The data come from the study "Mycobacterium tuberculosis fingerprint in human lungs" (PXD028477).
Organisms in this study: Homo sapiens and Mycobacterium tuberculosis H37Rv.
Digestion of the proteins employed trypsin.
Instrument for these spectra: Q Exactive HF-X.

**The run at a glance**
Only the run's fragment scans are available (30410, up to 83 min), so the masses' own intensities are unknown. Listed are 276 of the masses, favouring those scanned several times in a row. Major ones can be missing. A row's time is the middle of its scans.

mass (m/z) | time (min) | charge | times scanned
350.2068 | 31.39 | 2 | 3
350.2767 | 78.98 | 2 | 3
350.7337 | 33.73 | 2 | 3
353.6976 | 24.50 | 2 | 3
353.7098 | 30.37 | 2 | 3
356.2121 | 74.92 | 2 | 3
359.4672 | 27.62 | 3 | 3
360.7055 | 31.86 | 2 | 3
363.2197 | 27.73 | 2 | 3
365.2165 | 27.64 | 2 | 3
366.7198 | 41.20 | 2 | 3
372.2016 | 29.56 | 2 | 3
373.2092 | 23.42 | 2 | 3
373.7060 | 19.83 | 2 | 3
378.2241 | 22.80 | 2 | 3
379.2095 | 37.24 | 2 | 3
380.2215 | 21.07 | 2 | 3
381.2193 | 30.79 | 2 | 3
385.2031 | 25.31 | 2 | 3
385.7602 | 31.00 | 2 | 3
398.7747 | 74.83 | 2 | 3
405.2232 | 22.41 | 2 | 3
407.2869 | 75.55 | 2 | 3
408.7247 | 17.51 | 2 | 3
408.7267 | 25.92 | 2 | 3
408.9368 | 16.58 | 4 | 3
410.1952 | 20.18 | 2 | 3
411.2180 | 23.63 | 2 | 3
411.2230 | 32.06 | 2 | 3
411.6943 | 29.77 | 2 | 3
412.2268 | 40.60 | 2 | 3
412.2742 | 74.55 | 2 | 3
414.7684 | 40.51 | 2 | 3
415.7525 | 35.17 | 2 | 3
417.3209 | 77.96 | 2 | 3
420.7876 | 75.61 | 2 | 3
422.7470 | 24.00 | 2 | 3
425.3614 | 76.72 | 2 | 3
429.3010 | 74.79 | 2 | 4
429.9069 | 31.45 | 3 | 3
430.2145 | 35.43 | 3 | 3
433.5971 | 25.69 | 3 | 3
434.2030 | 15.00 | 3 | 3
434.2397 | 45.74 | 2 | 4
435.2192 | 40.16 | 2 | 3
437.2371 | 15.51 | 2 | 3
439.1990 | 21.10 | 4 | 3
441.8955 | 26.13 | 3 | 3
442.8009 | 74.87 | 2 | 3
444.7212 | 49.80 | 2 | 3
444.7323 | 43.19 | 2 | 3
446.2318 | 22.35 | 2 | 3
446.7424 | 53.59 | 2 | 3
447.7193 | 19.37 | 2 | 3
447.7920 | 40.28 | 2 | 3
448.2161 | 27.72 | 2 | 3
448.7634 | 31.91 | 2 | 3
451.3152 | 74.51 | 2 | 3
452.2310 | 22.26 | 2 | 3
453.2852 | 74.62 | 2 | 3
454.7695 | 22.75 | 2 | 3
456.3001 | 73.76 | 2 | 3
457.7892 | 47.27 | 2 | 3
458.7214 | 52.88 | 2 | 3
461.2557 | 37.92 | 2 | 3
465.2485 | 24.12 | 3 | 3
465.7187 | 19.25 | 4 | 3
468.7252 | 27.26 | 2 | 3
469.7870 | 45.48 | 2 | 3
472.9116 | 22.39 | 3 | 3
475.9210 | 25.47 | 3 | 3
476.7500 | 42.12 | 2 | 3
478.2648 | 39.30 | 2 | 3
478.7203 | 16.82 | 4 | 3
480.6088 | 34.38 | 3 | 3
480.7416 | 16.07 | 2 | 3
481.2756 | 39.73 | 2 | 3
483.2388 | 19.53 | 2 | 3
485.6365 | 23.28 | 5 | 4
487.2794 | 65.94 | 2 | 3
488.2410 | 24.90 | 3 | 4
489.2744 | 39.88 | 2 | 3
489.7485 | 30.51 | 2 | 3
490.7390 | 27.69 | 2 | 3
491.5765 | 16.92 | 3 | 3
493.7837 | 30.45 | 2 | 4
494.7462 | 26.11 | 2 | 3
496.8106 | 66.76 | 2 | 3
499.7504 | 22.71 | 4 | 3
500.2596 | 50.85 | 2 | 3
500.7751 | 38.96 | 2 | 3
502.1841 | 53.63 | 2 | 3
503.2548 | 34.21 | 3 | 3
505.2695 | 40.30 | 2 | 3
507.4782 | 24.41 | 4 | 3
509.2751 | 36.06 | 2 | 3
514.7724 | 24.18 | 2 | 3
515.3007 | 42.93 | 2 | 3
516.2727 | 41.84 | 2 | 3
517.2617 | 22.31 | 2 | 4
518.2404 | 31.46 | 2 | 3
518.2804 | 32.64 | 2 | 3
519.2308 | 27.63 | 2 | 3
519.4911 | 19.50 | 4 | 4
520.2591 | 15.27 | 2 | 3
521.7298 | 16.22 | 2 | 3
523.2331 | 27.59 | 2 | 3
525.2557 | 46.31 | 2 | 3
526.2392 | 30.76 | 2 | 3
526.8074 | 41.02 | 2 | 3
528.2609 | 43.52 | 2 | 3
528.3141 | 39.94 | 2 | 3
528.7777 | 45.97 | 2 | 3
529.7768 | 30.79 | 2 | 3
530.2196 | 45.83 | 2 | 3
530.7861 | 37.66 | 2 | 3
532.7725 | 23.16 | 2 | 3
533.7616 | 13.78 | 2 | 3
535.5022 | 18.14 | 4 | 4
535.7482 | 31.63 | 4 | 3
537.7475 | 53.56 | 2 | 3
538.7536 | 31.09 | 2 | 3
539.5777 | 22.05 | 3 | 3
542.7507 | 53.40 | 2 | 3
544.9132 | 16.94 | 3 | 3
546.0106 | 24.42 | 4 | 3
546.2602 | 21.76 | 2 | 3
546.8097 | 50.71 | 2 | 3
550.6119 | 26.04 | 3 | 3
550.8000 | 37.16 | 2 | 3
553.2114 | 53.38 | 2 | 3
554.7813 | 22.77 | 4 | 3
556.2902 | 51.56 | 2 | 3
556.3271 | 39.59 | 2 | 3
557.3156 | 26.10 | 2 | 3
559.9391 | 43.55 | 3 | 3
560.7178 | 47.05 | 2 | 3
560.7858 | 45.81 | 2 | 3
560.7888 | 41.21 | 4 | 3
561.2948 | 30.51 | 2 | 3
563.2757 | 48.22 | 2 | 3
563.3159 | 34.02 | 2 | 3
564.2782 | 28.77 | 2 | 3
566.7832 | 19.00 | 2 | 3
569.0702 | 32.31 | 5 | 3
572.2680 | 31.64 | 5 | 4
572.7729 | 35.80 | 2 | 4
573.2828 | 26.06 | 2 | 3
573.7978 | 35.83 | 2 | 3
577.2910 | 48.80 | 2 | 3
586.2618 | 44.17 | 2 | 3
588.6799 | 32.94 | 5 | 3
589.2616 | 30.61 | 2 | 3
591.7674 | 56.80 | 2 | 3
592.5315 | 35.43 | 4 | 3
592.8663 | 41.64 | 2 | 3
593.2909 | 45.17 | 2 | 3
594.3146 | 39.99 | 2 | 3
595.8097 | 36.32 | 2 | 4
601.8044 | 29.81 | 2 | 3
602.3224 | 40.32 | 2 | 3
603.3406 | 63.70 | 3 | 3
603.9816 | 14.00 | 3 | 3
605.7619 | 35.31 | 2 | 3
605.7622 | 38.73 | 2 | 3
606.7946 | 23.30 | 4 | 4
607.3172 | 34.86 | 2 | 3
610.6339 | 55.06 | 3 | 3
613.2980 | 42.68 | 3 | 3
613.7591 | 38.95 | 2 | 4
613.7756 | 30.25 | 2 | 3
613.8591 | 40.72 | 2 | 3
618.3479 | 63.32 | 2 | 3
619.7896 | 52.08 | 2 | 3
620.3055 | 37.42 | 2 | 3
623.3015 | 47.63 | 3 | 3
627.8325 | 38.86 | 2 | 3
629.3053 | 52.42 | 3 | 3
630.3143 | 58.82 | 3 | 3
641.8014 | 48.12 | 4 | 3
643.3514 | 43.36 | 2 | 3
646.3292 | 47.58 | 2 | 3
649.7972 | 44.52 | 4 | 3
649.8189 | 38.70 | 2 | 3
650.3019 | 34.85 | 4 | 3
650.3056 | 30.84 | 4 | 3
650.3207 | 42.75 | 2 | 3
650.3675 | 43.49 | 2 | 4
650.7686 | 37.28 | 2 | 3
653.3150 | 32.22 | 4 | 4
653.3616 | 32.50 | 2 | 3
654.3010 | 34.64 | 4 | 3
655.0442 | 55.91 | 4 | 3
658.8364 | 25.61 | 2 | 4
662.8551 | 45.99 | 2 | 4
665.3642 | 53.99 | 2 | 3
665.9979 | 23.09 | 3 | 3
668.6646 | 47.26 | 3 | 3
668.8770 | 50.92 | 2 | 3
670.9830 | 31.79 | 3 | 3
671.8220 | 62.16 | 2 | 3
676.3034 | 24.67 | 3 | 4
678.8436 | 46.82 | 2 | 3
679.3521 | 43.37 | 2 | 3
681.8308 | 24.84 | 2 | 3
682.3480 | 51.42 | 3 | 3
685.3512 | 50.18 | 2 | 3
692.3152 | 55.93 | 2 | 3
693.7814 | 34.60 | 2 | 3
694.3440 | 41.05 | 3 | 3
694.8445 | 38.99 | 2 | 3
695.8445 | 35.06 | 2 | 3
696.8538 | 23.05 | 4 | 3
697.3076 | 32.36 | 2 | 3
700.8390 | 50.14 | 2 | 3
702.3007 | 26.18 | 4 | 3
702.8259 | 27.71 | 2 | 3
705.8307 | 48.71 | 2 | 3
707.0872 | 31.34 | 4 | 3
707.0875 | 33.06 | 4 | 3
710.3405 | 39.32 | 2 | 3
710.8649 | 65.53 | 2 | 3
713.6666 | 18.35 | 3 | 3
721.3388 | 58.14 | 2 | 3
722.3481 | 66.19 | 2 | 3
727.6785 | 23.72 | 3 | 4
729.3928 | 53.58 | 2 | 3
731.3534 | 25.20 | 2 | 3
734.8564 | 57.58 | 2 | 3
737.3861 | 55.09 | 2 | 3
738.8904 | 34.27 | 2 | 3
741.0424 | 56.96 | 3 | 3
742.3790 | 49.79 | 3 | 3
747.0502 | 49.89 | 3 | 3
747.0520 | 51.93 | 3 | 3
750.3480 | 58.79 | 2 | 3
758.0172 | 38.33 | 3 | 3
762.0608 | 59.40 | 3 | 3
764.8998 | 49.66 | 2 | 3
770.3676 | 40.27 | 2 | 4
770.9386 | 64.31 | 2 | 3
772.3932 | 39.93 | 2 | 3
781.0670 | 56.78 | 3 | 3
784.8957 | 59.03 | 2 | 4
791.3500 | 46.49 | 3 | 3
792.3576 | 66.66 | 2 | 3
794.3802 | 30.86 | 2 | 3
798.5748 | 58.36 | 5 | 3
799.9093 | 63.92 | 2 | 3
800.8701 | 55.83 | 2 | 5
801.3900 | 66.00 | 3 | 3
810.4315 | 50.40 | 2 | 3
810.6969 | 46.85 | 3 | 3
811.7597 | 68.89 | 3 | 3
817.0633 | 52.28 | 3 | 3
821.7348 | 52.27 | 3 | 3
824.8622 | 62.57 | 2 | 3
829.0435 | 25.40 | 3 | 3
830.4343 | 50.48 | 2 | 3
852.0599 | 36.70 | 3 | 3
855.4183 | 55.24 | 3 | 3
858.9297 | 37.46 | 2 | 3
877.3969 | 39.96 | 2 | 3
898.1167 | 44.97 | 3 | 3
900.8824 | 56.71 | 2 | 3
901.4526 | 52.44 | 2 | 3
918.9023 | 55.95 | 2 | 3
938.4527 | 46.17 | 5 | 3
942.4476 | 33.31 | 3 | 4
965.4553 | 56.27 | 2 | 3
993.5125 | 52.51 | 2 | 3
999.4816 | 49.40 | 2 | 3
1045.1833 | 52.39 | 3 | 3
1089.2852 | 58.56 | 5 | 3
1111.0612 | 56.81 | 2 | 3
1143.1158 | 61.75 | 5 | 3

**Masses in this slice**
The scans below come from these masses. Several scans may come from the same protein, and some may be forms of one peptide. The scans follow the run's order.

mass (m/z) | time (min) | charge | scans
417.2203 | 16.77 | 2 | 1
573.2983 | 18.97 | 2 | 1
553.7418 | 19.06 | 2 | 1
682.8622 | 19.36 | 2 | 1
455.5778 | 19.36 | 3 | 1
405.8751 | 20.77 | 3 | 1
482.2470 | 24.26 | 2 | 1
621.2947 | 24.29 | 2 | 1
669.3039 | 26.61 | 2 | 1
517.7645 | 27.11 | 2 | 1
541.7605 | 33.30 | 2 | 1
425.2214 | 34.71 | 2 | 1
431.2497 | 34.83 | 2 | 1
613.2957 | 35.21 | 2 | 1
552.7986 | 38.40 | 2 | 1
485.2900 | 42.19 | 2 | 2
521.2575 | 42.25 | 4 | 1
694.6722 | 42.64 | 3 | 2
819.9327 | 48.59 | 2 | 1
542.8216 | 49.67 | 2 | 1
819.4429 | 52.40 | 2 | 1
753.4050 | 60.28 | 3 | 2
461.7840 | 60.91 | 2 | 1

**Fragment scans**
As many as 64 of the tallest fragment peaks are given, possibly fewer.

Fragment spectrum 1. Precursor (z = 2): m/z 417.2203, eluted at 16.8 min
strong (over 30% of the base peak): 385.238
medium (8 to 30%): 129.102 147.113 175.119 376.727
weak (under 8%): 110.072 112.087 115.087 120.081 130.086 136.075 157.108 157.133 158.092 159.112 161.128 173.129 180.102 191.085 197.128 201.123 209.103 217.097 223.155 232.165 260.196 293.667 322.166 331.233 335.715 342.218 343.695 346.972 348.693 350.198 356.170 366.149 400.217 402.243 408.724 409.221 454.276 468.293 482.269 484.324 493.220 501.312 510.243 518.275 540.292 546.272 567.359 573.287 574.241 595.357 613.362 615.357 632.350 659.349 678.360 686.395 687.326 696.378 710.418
Match: M(ox)AFHAIK (very strong)
From: Probable beta-ketoacyl CoA thiolase FadA3 (fadA3, O53422)
Annotation: y1 147.11, y2 260.20, y3 331.23, y4 468.29, y5 615.36, y6 686.40, b3 366.15, b5 574.24, b6 687.33, y1-H2O 129.10, y1-NH3 130.09, b5-CH4SO 510.24, a2 191.09, immonium H 110.07, immonium F 120.08

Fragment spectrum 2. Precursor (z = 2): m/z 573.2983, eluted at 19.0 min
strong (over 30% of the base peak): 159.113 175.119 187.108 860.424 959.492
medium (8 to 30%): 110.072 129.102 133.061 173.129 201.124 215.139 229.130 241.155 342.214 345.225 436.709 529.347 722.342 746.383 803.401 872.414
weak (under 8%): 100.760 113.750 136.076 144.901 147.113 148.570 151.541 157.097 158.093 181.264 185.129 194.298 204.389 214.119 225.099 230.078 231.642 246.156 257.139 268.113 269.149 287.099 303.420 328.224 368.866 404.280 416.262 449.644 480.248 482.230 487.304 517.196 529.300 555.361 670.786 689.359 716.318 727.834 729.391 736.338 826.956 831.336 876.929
Match: SVVGGGDSAAAVR (very strong)
From: Phosphoglycerate kinase (pgk, P9WID1)
Annotation: y1 175.12, y3 345.23, y4 416.26, y5 487.30, y7 689.36, y8 746.38, y9 803.40, y10 860.42, y11 959.49, y11 2+ 480.25, b2 187.11, b11 872.41, y1-NH3 158.09, a2 159.11, int VG-CO 129.10, int VG 157.10, int VGG 214.12, int GGD 230.08, int GGGD 287.10

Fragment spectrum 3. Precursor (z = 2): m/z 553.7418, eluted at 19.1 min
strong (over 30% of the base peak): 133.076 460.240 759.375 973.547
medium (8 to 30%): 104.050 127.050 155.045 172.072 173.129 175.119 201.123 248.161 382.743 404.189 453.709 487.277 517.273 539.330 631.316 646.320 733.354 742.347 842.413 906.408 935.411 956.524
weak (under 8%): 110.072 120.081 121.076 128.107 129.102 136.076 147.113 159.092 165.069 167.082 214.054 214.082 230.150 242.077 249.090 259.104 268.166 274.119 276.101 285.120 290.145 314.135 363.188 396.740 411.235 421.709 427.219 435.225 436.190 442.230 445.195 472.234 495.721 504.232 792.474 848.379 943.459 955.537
Match: GNSDSWPDTK (very strong)
From: Probable beta-ketoacyl CoA thiolase FadA3 (fadA3, O53422)
Annotation: y1 147.11, y2 248.16, y3 363.19, y4 460.24, y5 646.32, y6 733.35, y7 848.38, y8 935.41, b2 172.07, b3 259.10, y1-H2O 129.10, y2-H2O 230.15, y4-H2O 442.23, b2-NH3 155.05, b3-NH3 242.08, int PDT 314.14, immonium W 159.09

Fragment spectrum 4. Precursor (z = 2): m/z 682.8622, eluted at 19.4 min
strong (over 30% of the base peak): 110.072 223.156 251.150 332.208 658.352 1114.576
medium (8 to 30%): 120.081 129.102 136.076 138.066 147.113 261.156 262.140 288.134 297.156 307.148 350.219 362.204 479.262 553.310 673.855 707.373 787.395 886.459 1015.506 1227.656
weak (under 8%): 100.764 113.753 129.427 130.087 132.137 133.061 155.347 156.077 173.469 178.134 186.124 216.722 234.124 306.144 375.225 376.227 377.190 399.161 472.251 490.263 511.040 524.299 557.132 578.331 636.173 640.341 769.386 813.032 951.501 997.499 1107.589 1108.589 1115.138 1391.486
Match: HLVEVEPAQTGGK (very strong)
From: Large ribosomal subunit protein uL30 (rpmD, P9WHA3)
Annotation: y1 147.11, y3 261.16, y4 362.20, y5 490.26, y7 658.35, y8 787.40, y9 886.46, y10 1015.51, y11 1114.58, y12 1227.66, b2 251.15, b3 350.22, b4 479.26, b5 578.33, b6 707.37, y1-H2O 129.10, y1-NH3 130.09, y2-H2O 186.12, y5-H2O 472.25, y7-H2O 640.34, y8-H2O 769.39, y10-H2O 997.50, b3-H2O 332.21, a2 223.16, precursor-H2O 2+ 673.86, int PAQ 297.16, immonium H 110.07

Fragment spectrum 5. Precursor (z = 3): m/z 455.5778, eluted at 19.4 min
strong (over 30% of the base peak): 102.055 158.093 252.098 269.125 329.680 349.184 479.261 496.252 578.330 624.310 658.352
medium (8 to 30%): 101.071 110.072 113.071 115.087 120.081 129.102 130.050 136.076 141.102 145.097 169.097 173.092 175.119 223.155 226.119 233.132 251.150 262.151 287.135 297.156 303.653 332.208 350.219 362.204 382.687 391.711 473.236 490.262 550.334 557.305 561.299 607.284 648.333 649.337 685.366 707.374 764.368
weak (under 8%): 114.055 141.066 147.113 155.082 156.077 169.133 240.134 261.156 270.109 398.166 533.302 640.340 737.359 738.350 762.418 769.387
The same neutral mass as scan 4, at another charge and at about the same time. Recurring here: scan 4's b4, b5, b6, y1, y3, y4, y5 and y7.
Match: HLVEVEPAQTGGK (very strong)
From: Large ribosomal subunit protein uL30 (rpmD, P9WHA3)
Annotation: y1 147.11, y3 261.16, y4 362.20, y5 490.26, y6 561.30, y7 658.35, y7 2+ 329.68, b2 251.15, b3 350.22, b4 479.26, b4 2+ 240.13, b5 578.33, b6 707.37, y1-H2O 129.10, y4-NH3 2+ 173.09, y5-NH3 473.24, y7-H2O 640.34, y8-H2O 769.39, b3-H2O 332.21, a2 223.16, a5 550.33, int QTG-H2O 269.13, int QTG 287.14, int PAQ 297.16, immonium Q 101.07, immonium E 102.06, immonium H 110.07

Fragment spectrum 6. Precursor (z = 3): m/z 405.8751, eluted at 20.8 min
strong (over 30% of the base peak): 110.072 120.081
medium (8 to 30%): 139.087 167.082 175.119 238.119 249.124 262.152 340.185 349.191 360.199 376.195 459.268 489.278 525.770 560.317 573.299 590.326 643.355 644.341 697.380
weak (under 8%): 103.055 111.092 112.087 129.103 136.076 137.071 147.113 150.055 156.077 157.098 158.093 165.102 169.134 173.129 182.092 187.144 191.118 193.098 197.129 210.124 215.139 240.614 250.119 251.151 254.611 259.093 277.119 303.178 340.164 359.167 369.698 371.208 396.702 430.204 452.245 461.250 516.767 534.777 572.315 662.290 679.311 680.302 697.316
Match: FEELHTVANR (very strong)
From: Probable conserved transmembrane protein (Rv0713, I6WZ58)
Annotation: y1 175.12, y3 360.20, y4 459.27, y5 560.32, y6 697.38, y6 2+ 349.19, y9 2+ 534.78, b2 277.12, y1-NH3 158.09, y6-H2O 2+ 340.19, y8-H2O 2+ 461.25, y9-H2O 2+ 525.77, a2 249.12, int LH 251.15, int EE 259.09, immonium H 110.07, immonium R-NH3 112.09, immonium F 120.08

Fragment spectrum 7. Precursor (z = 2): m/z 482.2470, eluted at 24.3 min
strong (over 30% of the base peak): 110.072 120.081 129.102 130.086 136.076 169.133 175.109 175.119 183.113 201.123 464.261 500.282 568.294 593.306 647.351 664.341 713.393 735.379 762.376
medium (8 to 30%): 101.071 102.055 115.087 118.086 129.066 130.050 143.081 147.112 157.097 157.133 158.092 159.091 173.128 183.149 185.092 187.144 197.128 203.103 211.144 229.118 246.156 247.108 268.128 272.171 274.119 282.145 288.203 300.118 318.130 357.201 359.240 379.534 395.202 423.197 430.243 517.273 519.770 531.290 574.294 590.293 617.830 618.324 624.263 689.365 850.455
Match: EVAAEFAAR (very strong)
From: Carboxylic ester hydrolase (lipT, O53488)
Annotation: y1 175.12, y2 246.16, y4 464.26, y5 593.31, y6 664.34, y7 735.38, b2 229.12, y1-NH3 158.09, b3-H2O 282.15, a1 102.06, a2 201.12, immonium F 120.08

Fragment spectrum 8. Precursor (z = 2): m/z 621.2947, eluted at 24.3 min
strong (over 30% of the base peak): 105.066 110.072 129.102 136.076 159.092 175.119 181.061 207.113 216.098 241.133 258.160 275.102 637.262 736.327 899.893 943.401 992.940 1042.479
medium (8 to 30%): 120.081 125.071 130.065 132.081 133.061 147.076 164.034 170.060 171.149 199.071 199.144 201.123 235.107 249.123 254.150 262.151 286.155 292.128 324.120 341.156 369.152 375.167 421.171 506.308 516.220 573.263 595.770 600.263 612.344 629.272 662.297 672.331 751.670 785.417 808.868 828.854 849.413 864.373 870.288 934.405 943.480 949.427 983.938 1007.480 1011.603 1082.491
Match: YAGTLVADEM(ox)R (strong)
From: Phosphoglycerate kinase (pgk, P9WID1)
Annotation: y1 175.12, y5 637.26, y6 736.33, y7 849.41, y9 1007.48, b2 235.11, b3 292.13, y5-CH4SO 573.26, y6-CH4SO 672.33, y7-CH4SO 785.42, y9-CH4SO 943.48, b4-H2O 375.17, a2 207.11, immonium Y 136.08

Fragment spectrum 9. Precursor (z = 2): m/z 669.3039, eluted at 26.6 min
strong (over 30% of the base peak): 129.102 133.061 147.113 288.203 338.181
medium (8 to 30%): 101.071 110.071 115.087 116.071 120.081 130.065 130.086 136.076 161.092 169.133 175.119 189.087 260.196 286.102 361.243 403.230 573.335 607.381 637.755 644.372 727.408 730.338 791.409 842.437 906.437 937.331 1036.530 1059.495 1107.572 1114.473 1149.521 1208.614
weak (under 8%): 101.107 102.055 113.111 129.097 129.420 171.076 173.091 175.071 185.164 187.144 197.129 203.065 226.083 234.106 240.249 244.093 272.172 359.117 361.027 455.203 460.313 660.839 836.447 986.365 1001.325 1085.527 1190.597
Match: TSDQDM(ox)AGLDLR (very strong)
From: Long-chain-fatty-acid--AMP ligase FadD26 (fadD26, P9WQ43)
Annotation: y1 175.12, y2 288.20, y3 403.23, y5 573.34, y6 644.37, y7 791.41, y8 906.44, y10 1149.52, b2 189.09, y7-CH4SO 727.41, y8-CH4SO 842.44, y10-CH4SO 1085.53, b2-H2O 171.08, b3-H2O 286.10, a2 161.09, int DQD 359.12, immonium Q 101.07

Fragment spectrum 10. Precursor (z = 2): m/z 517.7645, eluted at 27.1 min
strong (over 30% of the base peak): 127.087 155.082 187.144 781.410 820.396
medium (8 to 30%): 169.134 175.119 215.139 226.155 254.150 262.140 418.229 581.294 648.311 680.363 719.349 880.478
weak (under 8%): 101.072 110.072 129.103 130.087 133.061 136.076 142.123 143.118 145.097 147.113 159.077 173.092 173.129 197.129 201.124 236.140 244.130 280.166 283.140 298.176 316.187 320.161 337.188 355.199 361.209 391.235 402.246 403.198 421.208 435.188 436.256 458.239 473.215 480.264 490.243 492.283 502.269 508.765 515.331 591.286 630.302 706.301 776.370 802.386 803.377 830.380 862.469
Match: TITAGTWER (strong)
From: Conserved protein (Rv0464c, O53749)
Annotation: y1 175.12, y3 490.24, y4 591.29, y5 648.31, y6 719.35, y7 820.40, b2 215.14, b3 316.19, y3-NH3 473.22, y5-H2O 630.30, y7-H2O 802.39, y7-NH3 803.38, y8-H2O 2+ 458.24, b2-H2O 197.13, b3-H2O 298.18, a2 187.14, precursor-H2O 2+ 508.77, int TA-CO 145.10, int GT 159.08, int TA 173.09
Likely also present: GPVTVYGVDK (2+), giving y1 147.11, b2 155.08, b3 254.15, y2 262.14, b4 355.20, y3 361.21, y4 418.23, y5 581.29, y6 680.36, y7 781.41, y8 880.48

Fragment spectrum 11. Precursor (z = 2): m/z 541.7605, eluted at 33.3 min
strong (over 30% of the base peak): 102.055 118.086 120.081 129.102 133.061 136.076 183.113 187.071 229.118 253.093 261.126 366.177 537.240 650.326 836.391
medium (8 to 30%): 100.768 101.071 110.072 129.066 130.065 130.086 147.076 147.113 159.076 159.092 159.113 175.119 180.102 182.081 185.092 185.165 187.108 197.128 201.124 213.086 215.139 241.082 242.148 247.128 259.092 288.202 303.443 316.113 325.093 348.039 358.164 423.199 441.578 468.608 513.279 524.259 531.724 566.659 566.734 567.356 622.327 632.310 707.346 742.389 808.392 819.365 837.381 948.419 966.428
Match: DHIGNIGEEV (very strong)
From: Carbonic anhydrase 2 (mtcA2, P9WPJ9)
Annotation: y1 118.09, y2 247.13, b2 253.09, b3 366.18, b4 423.20, b5 537.24, b6 650.33, b7 707.35, b8 836.39, y2-H2O 229.12, y3-H2O 358.16, b6-H2O 632.31, b8-NH3 819.37, a6 622.33, a8 808.39, int GEE 316.11, immonium E 102.06, immonium H 110.07

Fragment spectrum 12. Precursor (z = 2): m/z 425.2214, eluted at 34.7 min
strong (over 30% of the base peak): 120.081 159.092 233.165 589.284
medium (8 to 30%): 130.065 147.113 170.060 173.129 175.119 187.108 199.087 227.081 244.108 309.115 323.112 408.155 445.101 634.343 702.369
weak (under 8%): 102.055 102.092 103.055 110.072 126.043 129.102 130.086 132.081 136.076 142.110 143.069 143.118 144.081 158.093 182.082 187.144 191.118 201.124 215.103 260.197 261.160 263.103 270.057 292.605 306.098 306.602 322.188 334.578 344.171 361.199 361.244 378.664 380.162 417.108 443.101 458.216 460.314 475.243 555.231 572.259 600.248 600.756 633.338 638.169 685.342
Match: unknown

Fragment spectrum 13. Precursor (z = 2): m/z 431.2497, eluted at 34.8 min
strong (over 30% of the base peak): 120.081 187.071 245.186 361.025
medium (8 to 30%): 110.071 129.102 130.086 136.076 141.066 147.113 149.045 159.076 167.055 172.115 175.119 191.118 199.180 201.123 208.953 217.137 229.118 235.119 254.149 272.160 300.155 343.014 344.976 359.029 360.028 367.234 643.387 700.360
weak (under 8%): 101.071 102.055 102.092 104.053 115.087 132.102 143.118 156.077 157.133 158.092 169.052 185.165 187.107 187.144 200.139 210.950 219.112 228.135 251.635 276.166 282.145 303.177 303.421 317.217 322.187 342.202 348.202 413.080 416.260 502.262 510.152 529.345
Match: FANLIGAR (moderate)
From: Carboxylic ester hydrolase (lipT, O53488), if the peptide is right
Annotation: y1 175.12, y3 303.18, y4 416.26, y5 529.35, y6 643.39, b2 219.11, y1-NH3 158.09, a2 191.12, immonium F 120.08

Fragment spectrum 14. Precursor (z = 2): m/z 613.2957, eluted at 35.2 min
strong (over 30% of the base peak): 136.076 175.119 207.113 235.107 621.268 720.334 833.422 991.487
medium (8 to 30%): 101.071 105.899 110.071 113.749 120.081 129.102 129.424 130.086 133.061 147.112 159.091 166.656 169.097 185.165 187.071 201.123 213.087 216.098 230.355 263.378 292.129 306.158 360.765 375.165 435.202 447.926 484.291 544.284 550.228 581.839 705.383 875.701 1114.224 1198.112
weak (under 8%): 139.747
Against scan 8, this peptide measures about 16.00 Da lighter. The peaks in common include that scan's b2, b3 and y1. Moved by the same mass: that scan's y5 to 621.27, y6 to 720.33, y7 to 833.42, y9 to 991.49.
Match: YAGTLVADEMR (very strong)
From: Phosphoglycerate kinase (pgk, P9WID1)
Annotation: y1 175.12, y2 306.16, y3 435.20, y4 550.23, y5 621.27, y6 720.33, y7 833.42, y9 991.49, b2 235.11, b3 292.13, b4-H2O 375.17, a2 207.11, int AD 187.07, immonium Y 136.08

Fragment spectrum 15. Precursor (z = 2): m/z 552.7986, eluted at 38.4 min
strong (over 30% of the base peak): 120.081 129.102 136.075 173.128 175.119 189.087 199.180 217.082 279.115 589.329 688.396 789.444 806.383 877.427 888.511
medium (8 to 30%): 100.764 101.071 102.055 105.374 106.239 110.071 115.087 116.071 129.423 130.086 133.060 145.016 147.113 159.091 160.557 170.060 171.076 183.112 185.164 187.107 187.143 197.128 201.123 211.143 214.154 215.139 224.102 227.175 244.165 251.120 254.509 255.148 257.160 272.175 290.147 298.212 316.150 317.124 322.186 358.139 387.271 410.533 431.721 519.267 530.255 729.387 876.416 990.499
Match: SEVTVSDVLR (very strong)
From: Probable lipase LipD (lipD, P95290)
Annotation: y1 175.12, y3 387.27, y5 589.33, y6 688.40, y7 789.44, y8 888.51, b2 217.08, b3 316.15, a2 189.09, immonium E 102.06

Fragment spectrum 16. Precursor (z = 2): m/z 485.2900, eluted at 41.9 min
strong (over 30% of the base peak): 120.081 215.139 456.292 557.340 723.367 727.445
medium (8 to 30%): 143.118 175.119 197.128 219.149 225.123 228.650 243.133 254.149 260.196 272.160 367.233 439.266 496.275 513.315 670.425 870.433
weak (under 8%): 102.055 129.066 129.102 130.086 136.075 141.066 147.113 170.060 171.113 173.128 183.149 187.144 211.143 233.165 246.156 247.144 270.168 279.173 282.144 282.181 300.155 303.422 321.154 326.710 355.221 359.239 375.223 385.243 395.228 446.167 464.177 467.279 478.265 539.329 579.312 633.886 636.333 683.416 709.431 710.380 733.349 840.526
Match: ELGLTPLAR (very strong)
From: Probable beta-ketoacyl CoA thiolase FadA3 (fadA3, O53422)
Annotation: y1 175.12, y2 246.16, y3 359.24, y4 456.29, y4 2+ 228.65, y5 557.34, y5 2+ 279.17, y6 670.43, y7 727.45, y8 840.53, b2 243.13, b3 300.16, y4-NH3 439.27, y5-H2O 539.33, y5-H2O 2+ 270.17, y6-H2O 2+ 326.71, y7-H2O 709.43, y7-H2O 2+ 355.22, b2-H2O 225.12, b3-H2O 282.14, b4-H2O 395.23, b5-H2O 496.28, a1 102.06, a2 215.14, a3 272.16, int LG-CO 143.12, int LG 171.11, int PL-CO 183.15, int PL 211.14, int PLA 282.18, int LGLT 385.24
Likely also present: VFSGGFDLK (2+), giving y1 147.11, b2 247.14, y2 260.20, y3 375.22, y5 579.31, y6 636.33, y7 723.37, y8 870.43

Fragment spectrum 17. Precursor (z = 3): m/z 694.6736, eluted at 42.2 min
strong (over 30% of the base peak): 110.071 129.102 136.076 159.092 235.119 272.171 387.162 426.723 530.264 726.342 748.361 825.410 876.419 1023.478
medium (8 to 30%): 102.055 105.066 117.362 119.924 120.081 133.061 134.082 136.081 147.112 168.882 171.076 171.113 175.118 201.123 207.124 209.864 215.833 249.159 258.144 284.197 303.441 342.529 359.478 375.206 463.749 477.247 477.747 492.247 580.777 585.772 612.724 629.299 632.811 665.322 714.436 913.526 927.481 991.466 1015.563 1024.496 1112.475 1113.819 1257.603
Match: RDDPLEVPHFGAPYSEPR (very strong)
From: Probable lipase LipD (lipD, P95290)
Annotation: y1 175.12, y2 272.17, y6 748.36, y8 876.42, y10 2+ 580.78, y11 1257.60, y11 2+ 629.30, b3 387.16, b6 726.34, b7 825.41, b9 2+ 530.26, int PH-CO 207.12, int PH 235.12, immonium E 102.06, immonium H 110.07, immonium F 120.08, immonium Y 136.08

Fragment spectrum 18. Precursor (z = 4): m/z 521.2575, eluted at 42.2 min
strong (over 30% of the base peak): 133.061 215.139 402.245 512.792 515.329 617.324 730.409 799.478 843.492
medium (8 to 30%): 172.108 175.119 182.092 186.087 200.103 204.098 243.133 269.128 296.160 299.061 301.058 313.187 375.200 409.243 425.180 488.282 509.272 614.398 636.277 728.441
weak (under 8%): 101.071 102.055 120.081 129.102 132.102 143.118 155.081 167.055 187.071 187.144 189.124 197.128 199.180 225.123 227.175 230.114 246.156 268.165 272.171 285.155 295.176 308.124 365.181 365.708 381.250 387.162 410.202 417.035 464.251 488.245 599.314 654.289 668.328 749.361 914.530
Same neutral mass as scan 17, in a different charge state and at about the same time. Recurring here: scan 17's b3, y1 and y2.
Match: RDDPLEVPHFGAPYSEPR (strong)
From: Probable lipase LipD (lipD, P95290)
Annotation: y1 175.12, y2 272.17, y4 488.25, y7 2+ 410.20, b3 387.16, immonium E 102.06, immonium F 120.08
Likely also present: QALLELAER (2+), giving b2 200.10, b3 313.19, y3 375.20, y4 488.28, y5 617.32, y6 730.41, y7 843.49, y8 914.53

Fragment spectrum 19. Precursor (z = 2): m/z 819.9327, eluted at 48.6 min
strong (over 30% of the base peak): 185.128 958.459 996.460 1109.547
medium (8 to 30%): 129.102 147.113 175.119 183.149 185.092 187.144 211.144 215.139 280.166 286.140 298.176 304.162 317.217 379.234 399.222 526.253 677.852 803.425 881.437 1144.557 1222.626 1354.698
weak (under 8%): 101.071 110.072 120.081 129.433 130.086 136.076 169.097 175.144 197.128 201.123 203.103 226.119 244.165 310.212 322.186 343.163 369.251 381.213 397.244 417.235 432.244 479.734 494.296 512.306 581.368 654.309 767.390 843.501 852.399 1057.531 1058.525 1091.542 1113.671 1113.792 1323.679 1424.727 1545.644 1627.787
Match: ITTTLLN(deam)NLQTYDK (strong)
From: Probable beta-ketoacyl CoA thiolase FadA3 (fadA3, O53422)
Annotation: y1 147.11, y4 526.25, y5 654.31, y6 767.39, y7 881.44, y8 996.46, y9 1109.55, y10 1222.63, y11 1323.68, y12 1424.73, b2 215.14, b4 417.24, y1-H2O 129.10, y1-NH3 130.09, y9-H2O 1091.54, b2-H2O 197.13, b3-H2O 298.18, b4-H2O 399.22, b5-H2O 512.31, a2 187.14, int LN(deam)N 343.16, immonium Q 101.07, immonium Y 136.08

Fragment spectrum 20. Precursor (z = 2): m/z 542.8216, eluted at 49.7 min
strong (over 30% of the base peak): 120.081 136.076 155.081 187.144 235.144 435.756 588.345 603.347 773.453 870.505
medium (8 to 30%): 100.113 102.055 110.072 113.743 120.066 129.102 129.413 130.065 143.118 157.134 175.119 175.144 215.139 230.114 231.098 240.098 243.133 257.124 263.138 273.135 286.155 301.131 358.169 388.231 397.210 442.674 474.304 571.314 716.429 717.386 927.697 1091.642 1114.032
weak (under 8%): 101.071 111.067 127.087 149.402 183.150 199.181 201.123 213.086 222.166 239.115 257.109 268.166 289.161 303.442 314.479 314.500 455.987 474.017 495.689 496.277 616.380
Match: TLPGIEVLSR (very strong)
From: Phosphoglycerate kinase (pgk, P9WID1)
Annotation: y1 175.12, y4 474.30, y5 603.35, y6 716.43, y7 773.45, y8 870.51, y8 2+ 435.76, b2 215.14, a2 187.14, int LPG 268.17, int PGIE 397.21, int PGIEV 496.28, immonium E 102.06

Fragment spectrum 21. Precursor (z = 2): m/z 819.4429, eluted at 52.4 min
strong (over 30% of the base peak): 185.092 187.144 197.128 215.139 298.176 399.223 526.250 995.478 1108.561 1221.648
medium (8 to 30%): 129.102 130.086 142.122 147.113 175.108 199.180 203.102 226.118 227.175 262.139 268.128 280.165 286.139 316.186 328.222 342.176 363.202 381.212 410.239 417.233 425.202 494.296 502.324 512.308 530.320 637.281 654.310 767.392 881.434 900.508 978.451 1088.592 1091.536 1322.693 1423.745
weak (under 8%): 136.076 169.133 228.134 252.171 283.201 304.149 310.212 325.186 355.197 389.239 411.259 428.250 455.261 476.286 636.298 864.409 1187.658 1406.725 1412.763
Relative to scan 19, the neutral mass is about 0.98 Da lighter. Recurring here: that scan's b2, b4, y1, y4, y5, y6 and y7. Moved by the same mass: that scan's y8 to 995.48, y9 to 1108.56, y10 to 1221.65, y11 to 1322.69, y12 to 1423.75.
Match: ITTTLLNNLQTYDK (very strong)
From: Probable beta-ketoacyl CoA thiolase FadA3 (fadA3, O53422)
Annotation: y1 147.11, y2 262.14, y3 425.20, y4 526.25, y5 654.31, y6 767.39, y7 881.43, y8 995.48, y9 1108.56, y10 1221.65, y11 1322.69, y12 1423.75, b2 215.14, b3 316.19, b4 417.23, b5 530.32, y1-H2O 129.10, y1-NH3 130.09, y5-H2O 636.30, y5-NH3 637.28, y7-NH3 864.41, y8-NH3 978.45, y9-NH3 1091.54, y12-NH3 1406.73, b2-H2O 197.13, b3-H2O 298.18, b4-H2O 399.22, b5-H2O 512.31, a2 187.14, a4 389.24, a5 502.32, int TT-CO 175.11, int TT-H2O 185.09, int LL-CO 199.18, int TT 203.10, int LL 227.18, int LN 228.13, int TTT-H2O 286.14, int TTT 304.15, int TLL-H2O 310.21, int TLL 328.22, int LNN 342.18, int LLNN 455.26, immonium Y 136.08

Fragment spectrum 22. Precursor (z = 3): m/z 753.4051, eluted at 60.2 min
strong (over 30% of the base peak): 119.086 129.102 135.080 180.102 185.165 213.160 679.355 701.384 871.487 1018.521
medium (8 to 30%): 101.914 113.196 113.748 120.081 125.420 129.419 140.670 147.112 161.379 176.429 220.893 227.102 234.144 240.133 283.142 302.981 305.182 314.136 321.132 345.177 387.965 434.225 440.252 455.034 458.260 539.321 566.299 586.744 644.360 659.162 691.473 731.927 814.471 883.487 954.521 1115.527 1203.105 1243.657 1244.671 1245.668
Match: IVSTGVSGLSPEIM(ox)GLGPIEASK (very strong)
From: Probable beta-ketoacyl CoA thiolase FadA3 (fadA3, O53422)
Annotation: y1 147.11, y2 234.14, y3 305.18, y4 434.23, y9 871.49, y10 1018.52, y11 2+ 566.30, y13 2+ 679.36, b2 213.16, b5 458.26, b7 644.36, b8 701.38, b9 814.47, y1-H2O 129.10, y10-CH4SO 954.52, b5-H2O 440.25, b6-H2O 539.32, b10-H2O 883.49, a2 185.17, int PE 227.10, int SPE 314.14, int VSTG 345.18

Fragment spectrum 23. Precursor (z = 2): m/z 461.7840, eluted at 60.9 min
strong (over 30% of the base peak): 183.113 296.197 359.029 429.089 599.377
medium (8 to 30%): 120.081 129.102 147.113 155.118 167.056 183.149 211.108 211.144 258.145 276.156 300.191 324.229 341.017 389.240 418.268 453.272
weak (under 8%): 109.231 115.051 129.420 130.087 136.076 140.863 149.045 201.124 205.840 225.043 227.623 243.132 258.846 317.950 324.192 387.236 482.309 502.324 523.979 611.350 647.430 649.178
Match: (pyro)-QIVPLLEK (weak); alternatively (pyro)-QLVPILEK (weak)
Leucine and isoleucine cannot be told apart here.
From: tRNA (32-2'-O)-methyltransferase regulator THADA (THADA, Q6YHU6, Homo sapiens)
Annotation (top candidate): y1 147.11, y2 276.16, y3 389.24, y4 502.32, y5 599.38, y5 2+ 300.19, b3 324.19, y1-H2O 129.10, y1-NH3 130.09, y2-H2O 258.15, a3 296.20, precursor-NH3 2+ 453.27, int PLL 324.23

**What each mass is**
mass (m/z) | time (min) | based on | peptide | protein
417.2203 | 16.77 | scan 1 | M(ox)AFHAIK | fadA3
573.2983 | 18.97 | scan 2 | SVVGGGDSAAAVR | pgk
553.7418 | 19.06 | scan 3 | GNSDSWPDTK | fadA3
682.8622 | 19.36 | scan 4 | HLVEVEPAQTGGK | rpmD
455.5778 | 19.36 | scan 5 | HLVEVEPAQTGGK | rpmD
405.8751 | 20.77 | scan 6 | FEELHTVANR | Probable conserved transmembrane protein (I6WZ58)
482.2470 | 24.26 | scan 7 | EVAAEFAAR | lipT
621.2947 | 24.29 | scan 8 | YAGTLVADEM(ox)R | pgk
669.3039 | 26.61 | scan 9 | TSDQDM(ox)AGLDLR | fadD26
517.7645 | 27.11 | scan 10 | TITAGTWER | Conserved protein (O53749)
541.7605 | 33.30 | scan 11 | DHIGNIGEEV | mtcA2
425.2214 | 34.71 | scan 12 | unassigned | -
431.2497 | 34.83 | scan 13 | FANLIGAR (uncertain) | lipT, if the peptide is right
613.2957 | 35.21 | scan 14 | YAGTLVADEMR | pgk
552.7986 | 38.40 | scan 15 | SEVTVSDVLR | lipD
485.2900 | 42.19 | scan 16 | ELGLTPLAR | fadA3
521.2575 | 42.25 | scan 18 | RDDPLEVPHFGAPYSEPR | lipD
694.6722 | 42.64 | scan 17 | RDDPLEVPHFGAPYSEPR | lipD
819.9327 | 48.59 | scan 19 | ITTTLLN(deam)NLQTYDK | fadA3
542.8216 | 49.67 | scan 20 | TLPGIEVLSR | pgk
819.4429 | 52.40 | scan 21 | ITTTLLNNLQTYDK | fadA3
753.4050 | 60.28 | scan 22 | IVSTGVSGLSPEIM(ox)GLGPIEASK | fadA3
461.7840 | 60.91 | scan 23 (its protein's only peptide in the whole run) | (pyro)-QIVPLLEK (I or L uncertain) | THADA (rests on one peptide)

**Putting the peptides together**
- Scans 1, 3, 16, 19, 21 and 22: 5 peptides of Probable beta-ketoacyl CoA thiolase FadA3 (fadA3, O53422). These scans cover residues 99-105, 126-135, 278-309 and 369-382 of its 405 residues.
- Scans 2, 8, 14 and 20: 3 peptides of Phosphoglycerate kinase (pgk, P9WID1). These scans cover residues 177-187, 356-368 and 395-404 of its 412 residues.
- Scans 15, 17 and 18: 2 peptides of Probable lipase LipD (lipD, P95290). These scans cover residues 140-149 and 421-438 of its 446 residues.